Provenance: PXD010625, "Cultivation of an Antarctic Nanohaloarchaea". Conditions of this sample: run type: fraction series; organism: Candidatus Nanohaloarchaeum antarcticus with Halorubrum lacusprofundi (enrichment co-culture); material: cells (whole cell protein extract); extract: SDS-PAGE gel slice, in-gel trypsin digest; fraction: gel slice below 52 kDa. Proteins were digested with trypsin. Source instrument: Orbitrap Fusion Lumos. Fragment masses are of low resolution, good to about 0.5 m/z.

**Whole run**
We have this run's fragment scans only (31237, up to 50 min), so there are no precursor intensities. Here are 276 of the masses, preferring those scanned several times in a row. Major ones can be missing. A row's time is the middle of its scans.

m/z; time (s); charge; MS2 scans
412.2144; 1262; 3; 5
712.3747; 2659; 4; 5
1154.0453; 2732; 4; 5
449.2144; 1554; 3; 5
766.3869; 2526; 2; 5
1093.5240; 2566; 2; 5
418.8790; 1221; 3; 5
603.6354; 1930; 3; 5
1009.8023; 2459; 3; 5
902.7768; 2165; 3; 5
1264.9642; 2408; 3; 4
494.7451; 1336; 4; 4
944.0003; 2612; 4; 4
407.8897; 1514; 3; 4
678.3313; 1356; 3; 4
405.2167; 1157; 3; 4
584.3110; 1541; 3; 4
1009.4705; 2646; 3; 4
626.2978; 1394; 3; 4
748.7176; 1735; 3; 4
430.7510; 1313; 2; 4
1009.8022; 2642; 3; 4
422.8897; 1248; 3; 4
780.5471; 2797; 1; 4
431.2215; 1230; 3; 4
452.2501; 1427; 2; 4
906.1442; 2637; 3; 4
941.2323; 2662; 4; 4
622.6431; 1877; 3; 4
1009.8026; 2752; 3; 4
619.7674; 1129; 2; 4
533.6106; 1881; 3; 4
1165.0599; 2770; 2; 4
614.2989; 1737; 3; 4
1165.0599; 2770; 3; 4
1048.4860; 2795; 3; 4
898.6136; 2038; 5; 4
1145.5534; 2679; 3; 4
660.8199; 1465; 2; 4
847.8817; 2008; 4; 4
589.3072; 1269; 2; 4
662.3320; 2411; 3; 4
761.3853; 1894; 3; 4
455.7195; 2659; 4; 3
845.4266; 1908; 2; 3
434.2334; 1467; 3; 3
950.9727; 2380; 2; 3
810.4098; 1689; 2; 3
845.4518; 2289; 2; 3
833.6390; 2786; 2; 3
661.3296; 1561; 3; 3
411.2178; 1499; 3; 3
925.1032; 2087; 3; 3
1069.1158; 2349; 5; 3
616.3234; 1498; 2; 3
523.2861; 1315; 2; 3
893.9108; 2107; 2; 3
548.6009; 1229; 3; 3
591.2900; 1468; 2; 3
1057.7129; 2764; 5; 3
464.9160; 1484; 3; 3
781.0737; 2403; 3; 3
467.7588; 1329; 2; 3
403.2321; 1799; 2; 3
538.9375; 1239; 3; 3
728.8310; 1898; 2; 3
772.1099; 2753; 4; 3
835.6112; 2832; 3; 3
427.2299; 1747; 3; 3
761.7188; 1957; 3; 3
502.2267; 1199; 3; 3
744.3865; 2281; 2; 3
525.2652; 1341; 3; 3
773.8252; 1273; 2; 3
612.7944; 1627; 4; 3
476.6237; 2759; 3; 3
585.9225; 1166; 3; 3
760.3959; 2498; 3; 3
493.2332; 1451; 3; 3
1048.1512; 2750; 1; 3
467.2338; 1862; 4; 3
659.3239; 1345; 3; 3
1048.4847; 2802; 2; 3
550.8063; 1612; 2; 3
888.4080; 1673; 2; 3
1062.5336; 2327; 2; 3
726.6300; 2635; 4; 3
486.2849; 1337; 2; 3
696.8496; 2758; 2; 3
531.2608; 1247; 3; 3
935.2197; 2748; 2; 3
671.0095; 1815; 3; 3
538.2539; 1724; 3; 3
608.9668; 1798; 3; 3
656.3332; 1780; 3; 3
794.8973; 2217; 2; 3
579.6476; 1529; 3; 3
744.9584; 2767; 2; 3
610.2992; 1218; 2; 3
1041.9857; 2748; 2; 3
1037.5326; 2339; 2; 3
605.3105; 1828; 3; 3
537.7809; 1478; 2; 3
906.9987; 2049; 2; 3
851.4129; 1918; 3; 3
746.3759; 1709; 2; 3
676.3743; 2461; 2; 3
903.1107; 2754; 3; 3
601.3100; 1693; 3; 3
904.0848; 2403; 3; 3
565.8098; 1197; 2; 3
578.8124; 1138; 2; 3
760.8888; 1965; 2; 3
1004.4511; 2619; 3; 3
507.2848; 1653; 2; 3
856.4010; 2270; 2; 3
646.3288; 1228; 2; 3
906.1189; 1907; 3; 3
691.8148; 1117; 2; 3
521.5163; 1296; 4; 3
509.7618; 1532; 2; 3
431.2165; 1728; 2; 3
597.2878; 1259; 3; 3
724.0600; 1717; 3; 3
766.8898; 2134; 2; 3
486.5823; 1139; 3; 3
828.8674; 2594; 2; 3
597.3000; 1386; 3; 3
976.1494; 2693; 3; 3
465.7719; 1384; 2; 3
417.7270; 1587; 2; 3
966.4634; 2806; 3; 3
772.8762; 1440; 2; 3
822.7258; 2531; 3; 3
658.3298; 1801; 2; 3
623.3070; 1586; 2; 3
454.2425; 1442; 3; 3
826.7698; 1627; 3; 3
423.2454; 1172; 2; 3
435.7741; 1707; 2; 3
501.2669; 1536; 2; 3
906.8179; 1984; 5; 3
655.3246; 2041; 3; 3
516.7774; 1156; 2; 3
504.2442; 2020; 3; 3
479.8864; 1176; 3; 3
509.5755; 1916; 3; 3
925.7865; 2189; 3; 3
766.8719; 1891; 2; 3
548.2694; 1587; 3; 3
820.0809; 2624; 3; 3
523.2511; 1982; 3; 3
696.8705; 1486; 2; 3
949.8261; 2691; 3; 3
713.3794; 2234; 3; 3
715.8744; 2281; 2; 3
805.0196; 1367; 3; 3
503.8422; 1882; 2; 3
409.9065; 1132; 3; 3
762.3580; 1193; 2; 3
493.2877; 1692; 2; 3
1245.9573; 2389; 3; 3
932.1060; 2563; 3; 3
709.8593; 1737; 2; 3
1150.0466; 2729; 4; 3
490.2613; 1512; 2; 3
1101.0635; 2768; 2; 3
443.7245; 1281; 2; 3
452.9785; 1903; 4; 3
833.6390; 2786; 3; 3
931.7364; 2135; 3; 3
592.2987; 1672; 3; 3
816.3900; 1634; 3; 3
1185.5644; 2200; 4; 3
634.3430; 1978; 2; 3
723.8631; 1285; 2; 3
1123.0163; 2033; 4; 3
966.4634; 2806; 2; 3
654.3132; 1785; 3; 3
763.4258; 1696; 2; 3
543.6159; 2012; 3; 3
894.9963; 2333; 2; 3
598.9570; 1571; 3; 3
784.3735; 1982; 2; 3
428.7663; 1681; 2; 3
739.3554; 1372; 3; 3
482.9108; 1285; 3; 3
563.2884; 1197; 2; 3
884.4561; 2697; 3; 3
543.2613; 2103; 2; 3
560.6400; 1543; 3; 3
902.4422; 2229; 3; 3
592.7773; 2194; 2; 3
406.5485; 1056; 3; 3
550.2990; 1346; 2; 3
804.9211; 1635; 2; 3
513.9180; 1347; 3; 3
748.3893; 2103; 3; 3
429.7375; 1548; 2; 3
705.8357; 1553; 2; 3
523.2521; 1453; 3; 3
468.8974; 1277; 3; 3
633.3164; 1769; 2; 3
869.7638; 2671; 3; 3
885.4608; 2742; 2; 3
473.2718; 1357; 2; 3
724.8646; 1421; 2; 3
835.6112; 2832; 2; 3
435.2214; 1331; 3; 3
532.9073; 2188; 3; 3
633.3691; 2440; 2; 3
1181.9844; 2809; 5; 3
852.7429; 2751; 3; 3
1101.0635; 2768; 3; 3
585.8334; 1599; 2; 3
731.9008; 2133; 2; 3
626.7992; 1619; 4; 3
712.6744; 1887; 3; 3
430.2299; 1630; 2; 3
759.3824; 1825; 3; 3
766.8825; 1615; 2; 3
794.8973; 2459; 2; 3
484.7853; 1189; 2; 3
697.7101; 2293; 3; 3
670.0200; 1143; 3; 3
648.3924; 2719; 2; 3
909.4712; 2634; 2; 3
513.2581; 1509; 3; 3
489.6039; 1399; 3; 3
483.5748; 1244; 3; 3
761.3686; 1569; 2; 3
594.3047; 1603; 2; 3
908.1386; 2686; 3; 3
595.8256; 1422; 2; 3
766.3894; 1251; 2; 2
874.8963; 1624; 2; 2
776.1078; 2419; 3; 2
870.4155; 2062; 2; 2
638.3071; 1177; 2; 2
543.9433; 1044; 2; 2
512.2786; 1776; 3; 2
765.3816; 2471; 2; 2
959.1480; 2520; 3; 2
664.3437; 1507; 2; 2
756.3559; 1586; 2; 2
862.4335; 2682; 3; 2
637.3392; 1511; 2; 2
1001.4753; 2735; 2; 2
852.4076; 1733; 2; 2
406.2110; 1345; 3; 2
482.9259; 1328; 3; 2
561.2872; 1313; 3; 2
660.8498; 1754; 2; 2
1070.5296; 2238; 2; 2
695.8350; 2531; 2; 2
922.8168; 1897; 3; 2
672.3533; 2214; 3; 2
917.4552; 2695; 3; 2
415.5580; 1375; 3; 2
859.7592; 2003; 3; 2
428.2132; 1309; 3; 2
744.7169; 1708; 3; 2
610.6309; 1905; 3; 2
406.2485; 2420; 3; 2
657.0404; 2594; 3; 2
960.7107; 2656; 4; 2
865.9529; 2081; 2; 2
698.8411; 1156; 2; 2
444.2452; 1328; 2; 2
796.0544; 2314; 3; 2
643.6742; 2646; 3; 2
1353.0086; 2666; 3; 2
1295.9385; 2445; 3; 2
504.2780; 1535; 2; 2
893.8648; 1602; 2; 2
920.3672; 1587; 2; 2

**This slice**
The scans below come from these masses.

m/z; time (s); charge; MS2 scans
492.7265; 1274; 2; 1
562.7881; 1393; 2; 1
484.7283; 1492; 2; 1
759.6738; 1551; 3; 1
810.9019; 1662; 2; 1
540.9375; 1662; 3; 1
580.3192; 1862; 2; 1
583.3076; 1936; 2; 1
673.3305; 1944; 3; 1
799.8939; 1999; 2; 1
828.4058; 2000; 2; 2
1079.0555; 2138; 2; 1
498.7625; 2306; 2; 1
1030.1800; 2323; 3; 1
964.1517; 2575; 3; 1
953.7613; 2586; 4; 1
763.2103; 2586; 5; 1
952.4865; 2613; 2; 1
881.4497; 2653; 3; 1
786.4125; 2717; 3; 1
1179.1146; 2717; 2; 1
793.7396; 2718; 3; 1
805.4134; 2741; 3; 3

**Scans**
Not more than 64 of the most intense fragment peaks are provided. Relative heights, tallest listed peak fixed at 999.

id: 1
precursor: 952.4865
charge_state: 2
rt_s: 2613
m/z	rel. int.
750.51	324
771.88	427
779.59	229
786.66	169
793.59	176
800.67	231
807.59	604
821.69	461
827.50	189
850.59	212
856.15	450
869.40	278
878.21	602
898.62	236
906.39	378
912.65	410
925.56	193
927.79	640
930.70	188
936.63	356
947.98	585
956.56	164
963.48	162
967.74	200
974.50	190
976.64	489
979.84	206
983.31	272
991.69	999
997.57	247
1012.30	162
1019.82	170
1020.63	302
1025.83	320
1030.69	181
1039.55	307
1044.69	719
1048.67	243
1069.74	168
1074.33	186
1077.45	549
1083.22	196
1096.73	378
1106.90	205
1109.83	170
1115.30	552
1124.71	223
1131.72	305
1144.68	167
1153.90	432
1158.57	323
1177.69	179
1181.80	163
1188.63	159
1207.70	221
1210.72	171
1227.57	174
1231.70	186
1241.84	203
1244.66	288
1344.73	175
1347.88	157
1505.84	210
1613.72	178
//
First choice: not identified

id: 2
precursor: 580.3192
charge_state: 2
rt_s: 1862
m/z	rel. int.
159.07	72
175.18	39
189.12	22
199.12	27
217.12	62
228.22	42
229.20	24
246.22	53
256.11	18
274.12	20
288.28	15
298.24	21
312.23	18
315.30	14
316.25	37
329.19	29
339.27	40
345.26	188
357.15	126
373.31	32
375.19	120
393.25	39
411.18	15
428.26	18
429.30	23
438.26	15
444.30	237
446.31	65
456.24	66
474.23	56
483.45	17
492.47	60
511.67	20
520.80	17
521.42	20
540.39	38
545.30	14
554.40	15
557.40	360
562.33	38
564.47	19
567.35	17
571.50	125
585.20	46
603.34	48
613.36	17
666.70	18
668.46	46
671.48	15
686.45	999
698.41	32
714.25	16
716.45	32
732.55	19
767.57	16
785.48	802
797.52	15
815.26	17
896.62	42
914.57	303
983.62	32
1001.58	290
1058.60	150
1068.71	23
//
First choice: TGSEVEIVGLR
Match confidence: near certain
Peak annotations: 159.07 -> b2 | 175.18 -> y1 | 228.22 -> b3-H2O | 246.22 -> b3 | 345.26 -> y3 | 357.15 -> b4-H2O | 375.19 -> b4 | 393.25 -> y7++ | 444.30 -> y4 | 446.31 -> a5 | 456.24 -> b5-H2O | 474.23 -> b5 | 540.39 -> y5-NH3 | 557.40 -> y5 | 571.50 -> precursor-H2O++ | 585.20 -> b6-H2O | 603.34 -> b6 | 668.46 -> y6-H2O | 686.45 -> y6 | 698.41 -> b7-H2O | 716.45 -> b7 | 785.48 -> y7 | 896.62 -> y8-H2O | 914.57 -> y8 | 983.62 -> y9-H2O | 1001.58 -> y9 | 1058.60 -> y10

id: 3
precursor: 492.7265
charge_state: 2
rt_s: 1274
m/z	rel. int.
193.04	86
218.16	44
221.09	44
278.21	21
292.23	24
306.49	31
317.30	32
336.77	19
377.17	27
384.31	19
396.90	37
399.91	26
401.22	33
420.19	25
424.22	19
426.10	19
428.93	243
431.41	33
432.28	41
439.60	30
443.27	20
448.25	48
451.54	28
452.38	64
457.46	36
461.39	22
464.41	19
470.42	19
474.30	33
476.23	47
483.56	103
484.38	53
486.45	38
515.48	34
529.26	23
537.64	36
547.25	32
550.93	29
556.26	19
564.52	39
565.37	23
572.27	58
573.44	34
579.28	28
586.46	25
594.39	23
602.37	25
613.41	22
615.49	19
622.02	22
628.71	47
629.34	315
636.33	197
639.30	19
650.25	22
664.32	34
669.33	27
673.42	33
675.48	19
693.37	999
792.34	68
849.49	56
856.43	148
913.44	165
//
First choice: AGYGGM(ox)DVAK
Match confidence: near certain
Peak annotations: 218.16 -> y2 | 292.23 -> b3 | 317.30 -> y3 | 428.93 -> y8++ | 432.28 -> y4 | 483.56 -> precursor-H2O++ | 579.28 -> y5 | 636.33 -> y6 | 650.25 -> b7-H2O | 693.37 -> y7 | 856.43 -> y8 | 913.44 -> y9

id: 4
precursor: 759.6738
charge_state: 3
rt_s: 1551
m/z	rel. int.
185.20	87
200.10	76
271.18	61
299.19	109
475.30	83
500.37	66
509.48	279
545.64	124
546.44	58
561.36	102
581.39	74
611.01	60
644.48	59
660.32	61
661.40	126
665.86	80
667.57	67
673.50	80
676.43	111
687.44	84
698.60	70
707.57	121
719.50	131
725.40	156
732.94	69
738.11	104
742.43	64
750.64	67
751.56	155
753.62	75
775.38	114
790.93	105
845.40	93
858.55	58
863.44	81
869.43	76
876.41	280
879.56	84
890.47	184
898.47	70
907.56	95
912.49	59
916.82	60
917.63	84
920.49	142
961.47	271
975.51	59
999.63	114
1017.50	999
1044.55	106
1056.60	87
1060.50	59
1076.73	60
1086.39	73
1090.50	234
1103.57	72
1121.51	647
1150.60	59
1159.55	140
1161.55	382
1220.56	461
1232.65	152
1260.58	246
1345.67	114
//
First choice: MRADADTDVDAVPGSDADSVNR
Match confidence: near certain
Peak annotations: 475.30 -> y4 | 509.48 -> y10++ | 545.64 -> b10++ | 581.39 -> b11++ | 660.32 -> b6 | 661.40 -> y6 | 742.43 -> b15-H2O++ | 751.56 -> b15++ | 845.40 -> y8-H2O | 863.44 -> y8 | 876.41 -> b8 | 920.49 -> y9 | 975.51 -> b9 | 1017.50 -> y10 | 1090.50 -> b10 | 1161.55 -> b11 | 1260.58 -> b12

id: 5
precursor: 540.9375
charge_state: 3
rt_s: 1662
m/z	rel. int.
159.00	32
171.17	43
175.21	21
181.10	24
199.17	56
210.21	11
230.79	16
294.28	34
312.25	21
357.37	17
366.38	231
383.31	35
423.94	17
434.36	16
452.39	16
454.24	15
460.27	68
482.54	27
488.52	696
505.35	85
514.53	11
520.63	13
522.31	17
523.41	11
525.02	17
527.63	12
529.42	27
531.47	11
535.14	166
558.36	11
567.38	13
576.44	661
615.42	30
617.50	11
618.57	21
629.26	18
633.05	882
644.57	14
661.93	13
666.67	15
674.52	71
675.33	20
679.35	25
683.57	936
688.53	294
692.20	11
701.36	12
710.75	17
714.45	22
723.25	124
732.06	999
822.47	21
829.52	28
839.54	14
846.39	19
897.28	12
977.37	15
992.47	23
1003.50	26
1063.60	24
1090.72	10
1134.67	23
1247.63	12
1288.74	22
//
First choice: GTPTLAAYDVGDRER
Match confidence: near certain
Peak annotations: 159.00 -> b2 | 175.21 -> y1 | 366.38 -> y6++ | 460.27 -> y3 | 488.52 -> y13+++ | 505.35 -> y8++ | 535.14 -> precursor-H2O+++ | 576.44 -> y10++ | 615.42 -> y5-NH3 | 633.05 -> y11++ | 674.52 -> y12-H2O++ | 683.57 -> y12++ | 714.45 -> y6-NH3 | 732.06 -> y13++ | 992.47 -> y8-NH3

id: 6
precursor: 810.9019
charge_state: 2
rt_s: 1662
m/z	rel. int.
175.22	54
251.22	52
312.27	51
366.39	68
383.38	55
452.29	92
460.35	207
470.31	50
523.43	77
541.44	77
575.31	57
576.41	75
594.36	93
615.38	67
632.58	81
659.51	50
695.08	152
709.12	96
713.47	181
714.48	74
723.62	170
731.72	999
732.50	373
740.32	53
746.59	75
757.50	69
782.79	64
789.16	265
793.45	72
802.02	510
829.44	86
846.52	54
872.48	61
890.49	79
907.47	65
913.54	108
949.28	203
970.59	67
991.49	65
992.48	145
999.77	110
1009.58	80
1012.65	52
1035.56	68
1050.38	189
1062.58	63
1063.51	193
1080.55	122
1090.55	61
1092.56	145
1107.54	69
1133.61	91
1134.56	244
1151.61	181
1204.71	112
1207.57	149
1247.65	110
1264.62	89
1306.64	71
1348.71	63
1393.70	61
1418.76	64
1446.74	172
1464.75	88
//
Same neutral mass as scan 5, in a different charge state and at about the same time. Shared peaks include that scan's y1, y3, y10++ and y13++.
First choice: GTPTLAAYDVGDRER
Match confidence: near certain
Peak annotations: 175.22 -> y1 | 452.29 -> b5-H2O | 460.35 -> y3 | 470.31 -> b5 | 523.43 -> b6-H2O | 541.44 -> b6 | 575.31 -> y4 | 576.41 -> y10++ | 594.36 -> b7-H2O | 615.38 -> y5-NH3 | 659.51 -> b13++ | 713.47 -> y6-H2O | 731.72 -> y13++ | 757.50 -> b8-H2O | 802.02 -> precursor-H2O++ | 829.44 -> y7-NH3 | 846.52 -> y7 | 872.48 -> b9-H2O | 890.49 -> b9 | 991.49 -> y8-H2O | 992.48 -> y8-NH3 | 1009.58 -> y8 | 1062.58 -> y9-H2O | 1063.51 -> y9-NH3 | 1080.55 -> y9 | 1133.61 -> y10-H2O or a12 | 1134.56 -> y10-NH3 | 1151.61 -> y10 | 1247.65 -> y11-NH3 | 1264.62 -> y11 | 1348.71 -> y12-NH3 | 1418.76 -> a14 | 1446.74 -> b14

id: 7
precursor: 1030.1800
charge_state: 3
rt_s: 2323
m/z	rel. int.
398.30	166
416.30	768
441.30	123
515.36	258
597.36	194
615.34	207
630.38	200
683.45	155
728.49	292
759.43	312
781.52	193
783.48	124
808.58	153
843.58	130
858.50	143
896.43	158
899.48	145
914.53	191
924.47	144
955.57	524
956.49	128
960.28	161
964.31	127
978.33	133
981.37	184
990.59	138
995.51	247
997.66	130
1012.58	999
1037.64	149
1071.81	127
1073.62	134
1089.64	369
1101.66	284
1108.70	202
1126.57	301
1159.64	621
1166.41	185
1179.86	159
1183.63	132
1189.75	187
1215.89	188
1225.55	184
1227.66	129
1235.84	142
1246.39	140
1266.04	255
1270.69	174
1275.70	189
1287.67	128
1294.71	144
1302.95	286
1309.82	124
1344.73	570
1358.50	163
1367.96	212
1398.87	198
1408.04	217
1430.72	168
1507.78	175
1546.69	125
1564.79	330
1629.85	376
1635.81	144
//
First choice: ILDEEGAIDAVVNNAGYGQFGPVEDVPTAK
Match confidence: near certain
Peak annotations: 398.30 -> y4-H2O | 416.30 -> y4 | 515.36 -> y5 | 630.38 -> y6 | 728.49 -> b7 | 759.43 -> y7 | 858.50 -> y8 | 955.57 -> y9 | 995.51 -> y10-NH3 | 1012.58 -> y10 | 1126.57 -> b11 | 1159.64 -> y11 | 1225.55 -> b12 | 1270.69 -> y12-NH3 | 1287.67 -> y12 | 1309.82 -> y26++ | 1344.73 -> y13 | 1507.78 -> y14 | 1564.79 -> y15 | 1635.81 -> y16

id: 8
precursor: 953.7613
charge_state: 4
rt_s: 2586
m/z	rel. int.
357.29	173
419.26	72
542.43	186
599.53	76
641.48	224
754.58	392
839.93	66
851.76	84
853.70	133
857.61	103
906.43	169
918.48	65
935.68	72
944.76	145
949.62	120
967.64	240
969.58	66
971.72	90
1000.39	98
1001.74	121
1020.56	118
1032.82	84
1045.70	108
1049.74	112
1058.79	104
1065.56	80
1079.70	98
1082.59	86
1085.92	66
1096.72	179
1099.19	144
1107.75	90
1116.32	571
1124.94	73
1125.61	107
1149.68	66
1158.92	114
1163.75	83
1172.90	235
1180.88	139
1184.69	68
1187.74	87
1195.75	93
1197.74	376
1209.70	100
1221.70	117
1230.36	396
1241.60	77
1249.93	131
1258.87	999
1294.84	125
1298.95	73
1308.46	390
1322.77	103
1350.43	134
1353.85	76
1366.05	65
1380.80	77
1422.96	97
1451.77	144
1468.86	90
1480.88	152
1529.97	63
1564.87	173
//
First choice: no peptide assigned

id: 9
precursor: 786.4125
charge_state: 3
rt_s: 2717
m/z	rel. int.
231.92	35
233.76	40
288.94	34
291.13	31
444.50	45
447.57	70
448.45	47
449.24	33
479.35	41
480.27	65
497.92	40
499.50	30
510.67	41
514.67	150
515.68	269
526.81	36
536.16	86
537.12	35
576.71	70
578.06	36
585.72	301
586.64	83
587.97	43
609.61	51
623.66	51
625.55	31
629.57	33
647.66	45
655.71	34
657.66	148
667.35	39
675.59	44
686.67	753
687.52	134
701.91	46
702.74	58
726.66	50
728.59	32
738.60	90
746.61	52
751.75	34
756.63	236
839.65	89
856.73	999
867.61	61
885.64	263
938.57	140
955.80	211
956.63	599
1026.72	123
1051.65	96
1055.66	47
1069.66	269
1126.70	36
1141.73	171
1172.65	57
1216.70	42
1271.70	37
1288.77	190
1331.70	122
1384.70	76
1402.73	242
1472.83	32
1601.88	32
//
First choice: TETDPIVEAIFDAVAVTAPEIR
Match confidence: near certain
Peak annotations: 447.57 -> b4 | 514.67 -> y4 | 585.72 -> y5 | 586.64 -> y5 13C | 657.66 -> b6 or b12-H2O++ | 686.67 -> y6 | 687.52 -> y6 13C | 738.60 -> b7-H2O | 751.75 -> b14++ | 756.63 -> b7 | 839.65 -> y8-NH3 | 856.73 -> y8 | 867.61 -> b8-H2O | 885.64 -> b8 | 938.57 -> b9-H2O | 955.80 -> y9 | 1026.72 -> y10 | 1051.65 -> b10-H2O | 1069.66 -> b10 | 1141.73 -> y11 | 1216.70 -> b11 | 1288.77 -> y12 | 1331.70 -> b12 | 1402.73 -> b13 | 1472.83 -> y14 | 1601.88 -> y15

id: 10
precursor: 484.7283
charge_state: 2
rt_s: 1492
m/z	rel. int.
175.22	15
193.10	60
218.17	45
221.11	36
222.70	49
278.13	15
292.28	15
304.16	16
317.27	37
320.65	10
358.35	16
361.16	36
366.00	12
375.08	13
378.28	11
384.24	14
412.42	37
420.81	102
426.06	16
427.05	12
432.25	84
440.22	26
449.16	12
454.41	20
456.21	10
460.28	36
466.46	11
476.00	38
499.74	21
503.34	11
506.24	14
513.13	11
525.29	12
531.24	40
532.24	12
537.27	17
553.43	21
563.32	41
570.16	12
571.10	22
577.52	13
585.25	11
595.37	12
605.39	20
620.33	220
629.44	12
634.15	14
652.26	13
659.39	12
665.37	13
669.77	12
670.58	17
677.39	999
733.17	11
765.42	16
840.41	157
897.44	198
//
Relative to scan 3, this peptide measures about 16.00 Da lighter. Recurring here: scan 3's y2, y3 and y4. Moved by the same mass, divided by the ion's charge: that scan's y5 to 563.32, y6 to 620.33, y7 to 677.39, y8 to 840.41, y8++ to 420.81.
First choice: AGYGGMDVAK
Match confidence: near certain
Peak annotations: 218.17 -> y2 | 317.27 -> y3 | 420.81 -> y8++ | 432.25 -> y4 | 440.22 -> y9-H2O++ | 563.32 -> y5 | 620.33 -> y6 | 677.39 -> y7 | 840.41 -> y8 | 897.44 -> y9

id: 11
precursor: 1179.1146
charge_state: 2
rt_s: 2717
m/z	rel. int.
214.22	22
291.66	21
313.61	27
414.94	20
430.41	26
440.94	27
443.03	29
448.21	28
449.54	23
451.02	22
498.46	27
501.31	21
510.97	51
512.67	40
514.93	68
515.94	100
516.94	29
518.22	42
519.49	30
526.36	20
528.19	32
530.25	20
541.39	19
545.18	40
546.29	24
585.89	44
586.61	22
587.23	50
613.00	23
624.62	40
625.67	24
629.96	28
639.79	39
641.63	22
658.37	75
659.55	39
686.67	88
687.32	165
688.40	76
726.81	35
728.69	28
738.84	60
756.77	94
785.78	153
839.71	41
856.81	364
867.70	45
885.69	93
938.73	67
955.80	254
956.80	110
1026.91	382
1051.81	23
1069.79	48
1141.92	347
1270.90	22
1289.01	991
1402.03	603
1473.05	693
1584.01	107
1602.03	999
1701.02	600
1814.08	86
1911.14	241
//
Same neutral mass as scan 9, in a different charge state and at about the same time. The peaks in common include that scan's y6, y8, y9, y10, y11, y12, y14 and y15.
First choice: TETDPIVEAIFDAVAVTAPEIR
Match confidence: near certain
Peak annotations: 430.41 -> b4-NH3 | 526.36 -> b5-H2O | 686.67 -> y6 | 728.69 -> a7 | 756.77 -> b7 | 785.78 -> y7 | 839.71 -> y8-NH3 | 856.81 -> y8 | 867.70 -> b8-H2O | 885.69 -> b8 | 955.80 -> y9 | 1026.91 -> y10 | 1051.81 -> b10-H2O | 1069.79 -> b10 | 1141.92 -> y11 | 1270.90 -> y12-H2O | 1289.01 -> y12 | 1402.03 -> y13 | 1473.05 -> y14 | 1584.01 -> y15-H2O | 1602.03 -> y15 | 1701.02 -> y16 | 1814.08 -> y17 | 1911.14 -> y18

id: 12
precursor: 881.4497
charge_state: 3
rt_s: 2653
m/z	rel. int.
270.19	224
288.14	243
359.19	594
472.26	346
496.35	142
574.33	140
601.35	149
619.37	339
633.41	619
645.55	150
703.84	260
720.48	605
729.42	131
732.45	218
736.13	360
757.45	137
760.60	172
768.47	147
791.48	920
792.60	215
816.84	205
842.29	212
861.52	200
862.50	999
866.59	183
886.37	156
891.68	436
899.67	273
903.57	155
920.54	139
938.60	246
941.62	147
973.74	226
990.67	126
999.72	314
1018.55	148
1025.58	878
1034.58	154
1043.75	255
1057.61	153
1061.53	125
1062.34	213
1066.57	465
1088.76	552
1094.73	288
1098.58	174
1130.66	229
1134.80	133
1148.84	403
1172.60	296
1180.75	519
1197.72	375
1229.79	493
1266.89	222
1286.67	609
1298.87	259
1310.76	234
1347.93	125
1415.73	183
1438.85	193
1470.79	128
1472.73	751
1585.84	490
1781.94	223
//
First choice: DTAAIFIEPVLGEGGFYAASPEFLK
Match confidence: near certain
Peak annotations: 270.19 -> b3-H2O | 288.14 -> b3 | 359.19 -> b4 | 472.26 -> b5 | 601.35 -> b6-H2O | 619.37 -> b6 | 633.41 -> y5 | 720.48 -> y6 | 732.45 -> b7 | 736.13 -> b15++ | 791.48 -> y7 | 792.60 -> y7 13C | 861.52 -> b8 | 862.50 -> y8 | 891.68 -> y17++ | 1025.58 -> y9 | 1057.61 -> b10 | 1172.60 -> y10 | 1229.79 -> y11 | 1286.67 -> y12 | 1415.73 -> y13 | 1470.79 -> b15 | 1472.73 -> y14 | 1585.84 -> y15 | 1781.94 -> y17

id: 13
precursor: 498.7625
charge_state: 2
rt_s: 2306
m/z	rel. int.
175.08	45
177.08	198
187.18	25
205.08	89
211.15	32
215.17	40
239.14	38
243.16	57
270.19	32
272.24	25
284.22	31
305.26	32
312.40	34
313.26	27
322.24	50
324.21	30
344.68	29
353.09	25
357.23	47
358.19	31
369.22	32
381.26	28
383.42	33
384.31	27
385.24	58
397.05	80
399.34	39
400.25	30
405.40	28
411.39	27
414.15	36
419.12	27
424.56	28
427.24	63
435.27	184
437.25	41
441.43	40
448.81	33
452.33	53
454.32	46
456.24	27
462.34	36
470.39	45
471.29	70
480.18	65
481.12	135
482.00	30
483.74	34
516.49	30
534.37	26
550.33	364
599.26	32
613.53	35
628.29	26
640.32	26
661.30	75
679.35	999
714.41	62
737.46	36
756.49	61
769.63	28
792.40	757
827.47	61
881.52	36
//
First choice: GFIEDIFR
Match confidence: near certain
Peak annotations: 175.08 -> y1 | 177.08 -> a2 | 187.18 -> b2-H2O | 205.08 -> b2 | 322.24 -> y2 | 397.05 -> y6++ | 435.27 -> y3 | 550.33 -> y4 | 661.30 -> y5-H2O | 679.35 -> y5 | 792.40 -> y6

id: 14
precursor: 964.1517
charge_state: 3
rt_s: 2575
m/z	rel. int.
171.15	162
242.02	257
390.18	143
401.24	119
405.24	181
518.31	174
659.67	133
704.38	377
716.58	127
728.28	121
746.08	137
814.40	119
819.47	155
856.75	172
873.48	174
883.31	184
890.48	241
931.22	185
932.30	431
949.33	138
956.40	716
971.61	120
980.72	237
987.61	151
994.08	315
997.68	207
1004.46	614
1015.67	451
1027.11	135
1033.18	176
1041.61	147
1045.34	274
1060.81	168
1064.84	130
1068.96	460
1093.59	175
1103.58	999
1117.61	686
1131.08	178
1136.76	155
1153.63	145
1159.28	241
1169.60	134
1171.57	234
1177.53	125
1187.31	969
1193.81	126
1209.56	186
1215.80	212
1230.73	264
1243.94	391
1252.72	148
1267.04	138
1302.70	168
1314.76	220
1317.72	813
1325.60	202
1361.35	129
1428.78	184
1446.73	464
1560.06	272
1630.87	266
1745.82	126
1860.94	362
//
First choice: GIAYLGDGLAVDDALESLLNADEGKSQR
Match confidence: near certain
Peak annotations: 171.15 -> b2 | 390.18 -> y3 | 405.24 -> b4 | 518.31 -> y4 or b5 | 659.67 -> y12++ | 704.38 -> y6 | 819.47 -> y7 | 873.48 -> y16++ or y8-NH3 | 890.48 -> y8 | 931.22 -> y17++ | 971.61 -> y18-H2O++ | 980.72 -> y18++ | 1004.46 -> y9 | 1117.61 -> y10 | 1187.31 -> y23++ or b24++ | 1230.73 -> y11 | 1243.94 -> y24++ | 1317.72 -> y12 | 1325.60 -> y25++ | 1428.78 -> y13-H2O | 1446.73 -> y13 | 1630.87 -> y15 | 1745.82 -> y16 | 1860.94 -> y17

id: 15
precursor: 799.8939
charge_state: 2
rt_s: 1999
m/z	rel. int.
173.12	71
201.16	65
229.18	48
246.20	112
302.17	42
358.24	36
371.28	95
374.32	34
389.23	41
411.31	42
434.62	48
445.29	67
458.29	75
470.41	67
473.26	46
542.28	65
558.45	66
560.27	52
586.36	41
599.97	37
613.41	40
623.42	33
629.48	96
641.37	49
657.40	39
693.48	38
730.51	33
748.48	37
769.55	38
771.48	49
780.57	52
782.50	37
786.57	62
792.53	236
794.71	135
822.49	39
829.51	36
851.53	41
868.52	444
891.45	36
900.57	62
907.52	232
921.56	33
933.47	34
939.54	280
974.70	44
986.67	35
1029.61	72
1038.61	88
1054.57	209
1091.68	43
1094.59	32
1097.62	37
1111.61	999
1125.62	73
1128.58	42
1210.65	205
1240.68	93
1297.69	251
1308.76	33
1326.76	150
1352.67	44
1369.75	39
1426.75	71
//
First choice: TAESVGFDYALAQAR
Match confidence: near certain
Peak annotations: 173.12 -> b2 | 229.18 -> y2-NH3 | 246.20 -> y2 | 302.17 -> b3 | 371.28 -> b4-H2O | 374.32 -> y3 | 389.23 -> b4 | 445.29 -> y4 | 470.41 -> b5-H2O | 558.45 -> y5 | 629.48 -> y6 | 792.53 -> y7 | 907.52 -> y8 | 1054.57 -> y9 | 1094.59 -> y10-NH3 | 1111.61 -> y10 | 1210.65 -> y11 | 1297.69 -> y12 | 1426.75 -> y13

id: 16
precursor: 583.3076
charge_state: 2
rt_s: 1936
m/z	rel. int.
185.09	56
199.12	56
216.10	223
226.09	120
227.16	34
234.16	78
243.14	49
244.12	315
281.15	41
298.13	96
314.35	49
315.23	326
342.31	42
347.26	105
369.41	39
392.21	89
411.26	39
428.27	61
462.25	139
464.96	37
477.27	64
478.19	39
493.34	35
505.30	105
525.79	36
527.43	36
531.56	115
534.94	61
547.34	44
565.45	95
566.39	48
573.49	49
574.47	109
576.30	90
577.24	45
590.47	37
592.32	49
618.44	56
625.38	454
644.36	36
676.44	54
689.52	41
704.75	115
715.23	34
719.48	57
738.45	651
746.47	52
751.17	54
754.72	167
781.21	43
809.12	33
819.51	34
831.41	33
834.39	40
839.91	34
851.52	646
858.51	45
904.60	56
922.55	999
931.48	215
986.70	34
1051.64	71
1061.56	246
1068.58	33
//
First choice: NEALLYDISK
Match confidence: near certain
Peak annotations: 216.10 -> a2 | 226.09 -> b2-H2O | 234.16 -> y2 | 244.12 -> b2 | 298.13 -> b3-NH3 | 315.23 -> b3 | 347.26 -> y3 | 411.26 -> b4-NH3 | 428.27 -> b4 | 462.25 -> y4 | 574.47 -> precursor-H2O++ | 625.38 -> y5 | 676.44 -> a6 | 738.45 -> y6 | 819.51 -> b7 | 834.39 -> y7-NH3 | 851.52 -> y7 | 922.55 -> y8 | 1051.64 -> y9

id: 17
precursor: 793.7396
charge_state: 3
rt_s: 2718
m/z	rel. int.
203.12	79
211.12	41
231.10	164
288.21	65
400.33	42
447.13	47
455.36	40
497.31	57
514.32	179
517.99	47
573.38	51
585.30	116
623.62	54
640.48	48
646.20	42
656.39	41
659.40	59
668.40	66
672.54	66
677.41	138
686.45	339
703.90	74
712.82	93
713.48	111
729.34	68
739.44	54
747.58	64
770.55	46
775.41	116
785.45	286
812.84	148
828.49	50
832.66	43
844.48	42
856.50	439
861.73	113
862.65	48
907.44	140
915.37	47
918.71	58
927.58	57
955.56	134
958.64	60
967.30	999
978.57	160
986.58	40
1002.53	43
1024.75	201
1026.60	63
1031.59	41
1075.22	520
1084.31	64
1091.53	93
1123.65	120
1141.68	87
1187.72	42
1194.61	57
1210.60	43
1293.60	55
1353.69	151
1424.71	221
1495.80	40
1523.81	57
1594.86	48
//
Compared with scan 9, the neutral mass is about 21.98 Da heavier. Shared peaks include that scan's b4, y4, y5, y6, y8, y9, y10 and y11. Moved by the same mass: that scan's b8 to 907.44, b10 to 1091.53, b12 to 1353.69, b13 to 1424.71.
First choice: TETDPIVEAIFDAVAVTAPEIR with a sodium ion in place of a proton (+21.982 Da); the site is not settled
Match confidence: very likely
Peak annotations: 203.12 -> a2 | 231.10 -> b2 | 288.21 -> y2 | 400.33 -> y3-NH3 | 447.13 -> b4 | 497.31 -> y4-NH3 | 514.32 -> y4 | 585.30 -> y5 | 677.41 -> b12++ | 686.45 -> y6 | 703.90 -> b13-H2O++ | 712.82 -> b13++ | 785.45 -> y7 | 812.84 -> y15++ | 856.50 -> y8 | 861.73 -> y16++ | 907.44 -> b8 | 918.71 -> y17++ | 955.56 -> y9 | 967.30 -> y18++ | 978.57 -> b9 | 1024.75 -> y19++ | 1026.60 -> y10 | 1075.22 -> y20++ | 1091.53 -> b10 | 1123.65 -> y11-H2O | 1141.68 -> y11 | 1353.69 -> b12 | 1424.71 -> b13 | 1523.81 -> b14 | 1594.86 -> b15

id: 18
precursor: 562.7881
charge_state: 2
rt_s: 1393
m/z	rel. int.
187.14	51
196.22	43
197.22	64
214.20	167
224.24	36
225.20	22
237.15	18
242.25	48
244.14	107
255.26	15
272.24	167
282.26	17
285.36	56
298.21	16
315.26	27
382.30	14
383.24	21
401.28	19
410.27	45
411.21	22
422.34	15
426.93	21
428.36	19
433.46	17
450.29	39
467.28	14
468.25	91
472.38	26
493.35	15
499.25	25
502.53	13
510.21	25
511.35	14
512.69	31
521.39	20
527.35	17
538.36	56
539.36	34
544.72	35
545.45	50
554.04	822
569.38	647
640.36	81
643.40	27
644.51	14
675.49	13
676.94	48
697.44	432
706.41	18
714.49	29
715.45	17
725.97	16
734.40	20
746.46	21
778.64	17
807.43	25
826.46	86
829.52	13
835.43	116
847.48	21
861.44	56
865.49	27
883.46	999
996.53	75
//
First choice: QIGEGAPAEPR
Match confidence: near certain
Peak annotations: 214.20 -> a2 | 224.24 -> b2-H2O | 242.25 -> b2 | 272.24 -> y2 | 285.36 -> y5++ | 383.24 -> y3-H2O | 401.28 -> y3 | 410.27 -> b4-H2O | 468.25 -> b5-NH3 | 472.38 -> y4 | 538.36 -> b6-H2O | 554.04 -> precursor-H2O++ | 569.38 -> y5 | 640.36 -> y6 | 697.44 -> y7 | 826.46 -> y8 | 835.43 -> b9-H2O | 865.49 -> y9-H2O | 883.46 -> y9 | 996.53 -> y10

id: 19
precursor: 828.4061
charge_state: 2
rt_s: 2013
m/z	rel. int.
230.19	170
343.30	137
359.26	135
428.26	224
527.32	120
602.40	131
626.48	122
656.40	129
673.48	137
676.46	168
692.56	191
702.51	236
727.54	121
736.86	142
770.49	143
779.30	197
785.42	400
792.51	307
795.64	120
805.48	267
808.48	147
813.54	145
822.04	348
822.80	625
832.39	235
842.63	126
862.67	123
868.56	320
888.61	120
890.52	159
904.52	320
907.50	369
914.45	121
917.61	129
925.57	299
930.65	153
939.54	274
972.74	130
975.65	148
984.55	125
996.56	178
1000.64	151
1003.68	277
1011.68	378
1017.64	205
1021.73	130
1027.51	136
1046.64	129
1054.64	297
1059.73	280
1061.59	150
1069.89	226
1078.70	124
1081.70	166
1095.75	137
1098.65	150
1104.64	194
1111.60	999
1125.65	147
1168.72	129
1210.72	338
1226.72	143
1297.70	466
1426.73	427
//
Against scan 15, the neutral mass is about 57.02 Da heavier. The peaks in common include that scan's y7, y8, y9, y10, y11, y12 and y13. Moved by the same mass: scan 15's b2 to 230.19, b3 to 359.26.
First choice: (cam)-TAESVGFDYALAQAR
Match confidence: likely
Other candidates: TAE(cam)SVGFDYALAQAR (long shot)
Peak annotations (best match): 230.19 -> b2 | 359.26 -> b3 | 428.26 -> b4-H2O or y4-NH3 | 527.32 -> b5-H2O | 602.40 -> b6 | 792.51 -> y7 | 890.52 -> y8-NH3 | 907.50 -> y8 | 1027.51 -> b9 | 1054.64 -> y9 | 1098.65 -> b10 | 1111.60 -> y10 | 1210.72 -> y11 | 1297.70 -> y12 | 1426.73 -> y13

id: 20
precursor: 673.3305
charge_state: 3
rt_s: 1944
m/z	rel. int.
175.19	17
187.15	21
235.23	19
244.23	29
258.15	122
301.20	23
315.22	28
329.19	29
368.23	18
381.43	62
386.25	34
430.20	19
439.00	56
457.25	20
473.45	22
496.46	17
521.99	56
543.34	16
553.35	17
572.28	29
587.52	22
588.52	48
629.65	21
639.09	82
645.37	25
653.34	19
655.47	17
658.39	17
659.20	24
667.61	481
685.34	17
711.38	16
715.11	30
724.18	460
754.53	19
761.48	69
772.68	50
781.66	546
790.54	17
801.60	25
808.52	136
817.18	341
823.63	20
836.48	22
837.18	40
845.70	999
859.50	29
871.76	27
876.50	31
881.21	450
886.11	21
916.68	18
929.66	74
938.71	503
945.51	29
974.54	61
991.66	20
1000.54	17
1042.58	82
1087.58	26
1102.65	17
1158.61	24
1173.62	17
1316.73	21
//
First choice: AADAGADLGTALDDVRETTR
Match confidence: near certain
Peak annotations: 175.19 -> y1 | 258.15 -> b3 | 301.20 -> a4 | 329.19 -> b4 | 381.43 -> y6++ | 386.25 -> b5 | 457.25 -> b6 | 572.28 -> b7 | 588.52 -> y10++ | 639.09 -> y11++ | 645.37 -> y5-NH3 | 685.34 -> b8 | 715.11 -> y13-H2O++ | 724.18 -> y13++ | 761.48 -> y6 | 781.66 -> y14++ | 817.18 -> y15++ | 836.48 -> y16-H2O++ | 845.70 -> y16++ | 859.50 -> y7-NH3 | 876.50 -> y7 | 881.21 -> y17++ | 929.66 -> y18-H2O++ | 938.71 -> y18++ | 1087.58 -> y9-NH3 | 1158.61 -> y10-NH3 | 1316.73 -> y12-NH3

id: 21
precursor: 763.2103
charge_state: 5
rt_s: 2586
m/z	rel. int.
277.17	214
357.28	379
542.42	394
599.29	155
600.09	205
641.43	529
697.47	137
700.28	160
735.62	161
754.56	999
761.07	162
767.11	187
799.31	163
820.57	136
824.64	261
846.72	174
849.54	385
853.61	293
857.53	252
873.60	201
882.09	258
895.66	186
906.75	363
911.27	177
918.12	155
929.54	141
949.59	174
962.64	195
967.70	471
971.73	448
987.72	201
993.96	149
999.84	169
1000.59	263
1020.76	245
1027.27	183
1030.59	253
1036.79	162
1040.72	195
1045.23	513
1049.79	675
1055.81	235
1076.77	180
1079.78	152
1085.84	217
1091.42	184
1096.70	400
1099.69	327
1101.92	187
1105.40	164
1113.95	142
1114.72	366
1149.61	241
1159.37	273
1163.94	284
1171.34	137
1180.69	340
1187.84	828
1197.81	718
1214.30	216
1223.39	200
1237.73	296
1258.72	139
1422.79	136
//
First choice: AAFEVTVNHLLNAAIHGEVDD(me)LDGVTENVIVGKPIK
Match confidence: long shot
Other candidates: AAFEVTVNHLLNAAIHGEVDDLD(me)GVTENVIVGKPIK (long shot); AAFEVTVNHLLNAAIHGEVD(me)DLDGVTENVIVGKPIK (long shot)
Peak annotations (best match): 357.28 -> y3 | 542.42 -> y5 | 641.43 -> y6 | 754.56 -> y7 | 853.61 -> y8 | 967.70 -> y9 | 993.96 -> b19++ | 1096.70 -> y10 | 1180.69 -> y11-NH3 or y22++ | 1197.81 -> y11 | 1258.72 -> b24++

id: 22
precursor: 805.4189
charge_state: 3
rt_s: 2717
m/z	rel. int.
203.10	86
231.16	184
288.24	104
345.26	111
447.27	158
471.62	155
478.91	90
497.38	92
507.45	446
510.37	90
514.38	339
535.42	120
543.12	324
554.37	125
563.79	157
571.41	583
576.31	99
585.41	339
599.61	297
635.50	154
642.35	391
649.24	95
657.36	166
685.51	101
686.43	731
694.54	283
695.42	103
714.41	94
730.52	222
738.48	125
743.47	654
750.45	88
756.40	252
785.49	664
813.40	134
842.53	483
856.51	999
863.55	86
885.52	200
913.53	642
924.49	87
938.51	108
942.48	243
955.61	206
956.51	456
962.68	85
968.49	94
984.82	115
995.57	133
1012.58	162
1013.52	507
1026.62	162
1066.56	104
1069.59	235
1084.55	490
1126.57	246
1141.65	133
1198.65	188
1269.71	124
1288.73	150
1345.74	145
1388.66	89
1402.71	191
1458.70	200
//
Relative to scan 9, this peptide measures about 57.02 Da heavier. The peaks in common include that scan's y4, y5, y6, y8, y9, y10, y11 and y12. Moved by the same mass: that scan's b8 to 942.48, b10 to 1126.57, b12 to 1388.66.
First choice: TETDPIVE(cam)AIFDAVAVTAPEIR
Match confidence: likely
Peak annotations: 203.10 -> a2 | 231.16 -> b2 | 288.24 -> y2 | 447.27 -> b4 | 497.38 -> y4-NH3 | 507.45 -> b9++ | 514.38 -> y4 | 571.41 -> y11++ | 585.41 -> y5 | 657.36 -> b6 | 686.43 -> y6 | 730.52 -> b13++ | 738.48 -> b7-H2O | 756.40 -> b7 | 785.49 -> y7 | 856.51 -> y8 | 924.49 -> b8-H2O | 942.48 -> b8 | 955.61 -> y9 | 984.82 -> y18++ | 995.57 -> b9-H2O | 1013.52 -> b9 | 1026.62 -> y10 | 1126.57 -> b10 | 1141.65 -> y11 | 1288.73 -> y12 | 1388.66 -> b12

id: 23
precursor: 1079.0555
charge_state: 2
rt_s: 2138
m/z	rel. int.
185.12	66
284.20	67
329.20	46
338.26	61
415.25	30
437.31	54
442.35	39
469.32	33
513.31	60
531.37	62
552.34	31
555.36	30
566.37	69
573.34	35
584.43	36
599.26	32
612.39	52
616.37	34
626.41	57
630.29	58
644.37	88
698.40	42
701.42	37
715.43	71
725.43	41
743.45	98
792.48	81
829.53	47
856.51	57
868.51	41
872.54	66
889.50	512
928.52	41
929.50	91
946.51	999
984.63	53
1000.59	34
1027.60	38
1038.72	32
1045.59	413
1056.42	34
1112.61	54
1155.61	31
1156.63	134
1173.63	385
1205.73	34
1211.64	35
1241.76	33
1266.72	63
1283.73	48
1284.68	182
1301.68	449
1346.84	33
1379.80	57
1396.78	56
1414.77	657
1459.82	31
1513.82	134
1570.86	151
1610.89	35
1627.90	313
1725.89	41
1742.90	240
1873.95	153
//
First choice: IAVMDGGVLQQVGPPEEVYR
Match confidence: near certain
Peak annotations: 185.12 -> b2 | 284.20 -> b3 | 338.26 -> y2 | 415.25 -> b4 | 437.31 -> y3 | 513.31 -> b5-NH3 | 566.37 -> y4 | 616.37 -> a7 | 626.41 -> b7-H2O | 644.37 -> b7 | 715.43 -> a8 | 725.43 -> b8-H2O | 743.45 -> b8 | 792.48 -> y6 | 856.51 -> b9 | 889.50 -> y7 | 929.50 -> y8-NH3 | 946.51 -> y8 | 984.63 -> b10 | 1027.60 -> y9-H2O | 1045.59 -> y9 | 1112.61 -> b11 | 1155.61 -> y10-H2O | 1156.63 -> y10-NH3 | 1173.63 -> y10 | 1211.64 -> b12 | 1283.73 -> y11-H2O | 1284.68 -> y11-NH3 | 1301.68 -> y11 | 1396.78 -> y12-H2O | 1414.77 -> y12 | 1513.82 -> y13 | 1570.86 -> y14 | 1610.89 -> y15-NH3 | 1627.90 -> y15 | 1725.89 -> y16-NH3 | 1742.90 -> y16 | 1873.95 -> y17

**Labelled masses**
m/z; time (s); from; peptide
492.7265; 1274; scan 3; AGYGGM(ox)DVAK
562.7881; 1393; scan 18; QIGEGAPAEPR
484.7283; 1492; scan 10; AGYGGMDVAK
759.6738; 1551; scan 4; MRADADTDVDAVPGSDADSVNR
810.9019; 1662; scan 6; GTPTLAAYDVGDRER
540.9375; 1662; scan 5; GTPTLAAYDVGDRER
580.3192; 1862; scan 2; TGSEVEIVGLR
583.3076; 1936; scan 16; NEALLYDISK
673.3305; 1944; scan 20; AADAGADLGTALDDVRETTR
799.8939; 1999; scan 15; TAESVGFDYALAQAR
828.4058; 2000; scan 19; (cam)-TAESVGFDYALAQAR (uncertain)
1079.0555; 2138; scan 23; IAVMDGGVLQQVGPPEEVYR
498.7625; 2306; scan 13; GFIEDIFR
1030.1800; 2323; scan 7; ILDEEGAIDAVVNNAGYGQFGPVEDVPTAK
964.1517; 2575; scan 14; GIAYLGDGLAVDDALESLLNADEGKSQR
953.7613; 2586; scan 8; unknown
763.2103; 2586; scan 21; AAFEVTVNHLLNAAIHGEVDD(me)LDGVTENVIVGKPIK (only a guess)
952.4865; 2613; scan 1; unknown
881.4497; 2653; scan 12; DTAAIFIEPVLGEGGFYAASPEFLK
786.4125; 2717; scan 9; TETDPIVEAIFDAVAVTAPEIR
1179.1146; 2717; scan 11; TETDPIVEAIFDAVAVTAPEIR
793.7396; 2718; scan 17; TETDPIVEAIFDAVAVTAPEIR plus a sodium ion in place of a proton (+21.982 Da), site not determined
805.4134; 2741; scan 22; TETDPIVE(cam)AIFDAVAVTAPEIR (uncertain)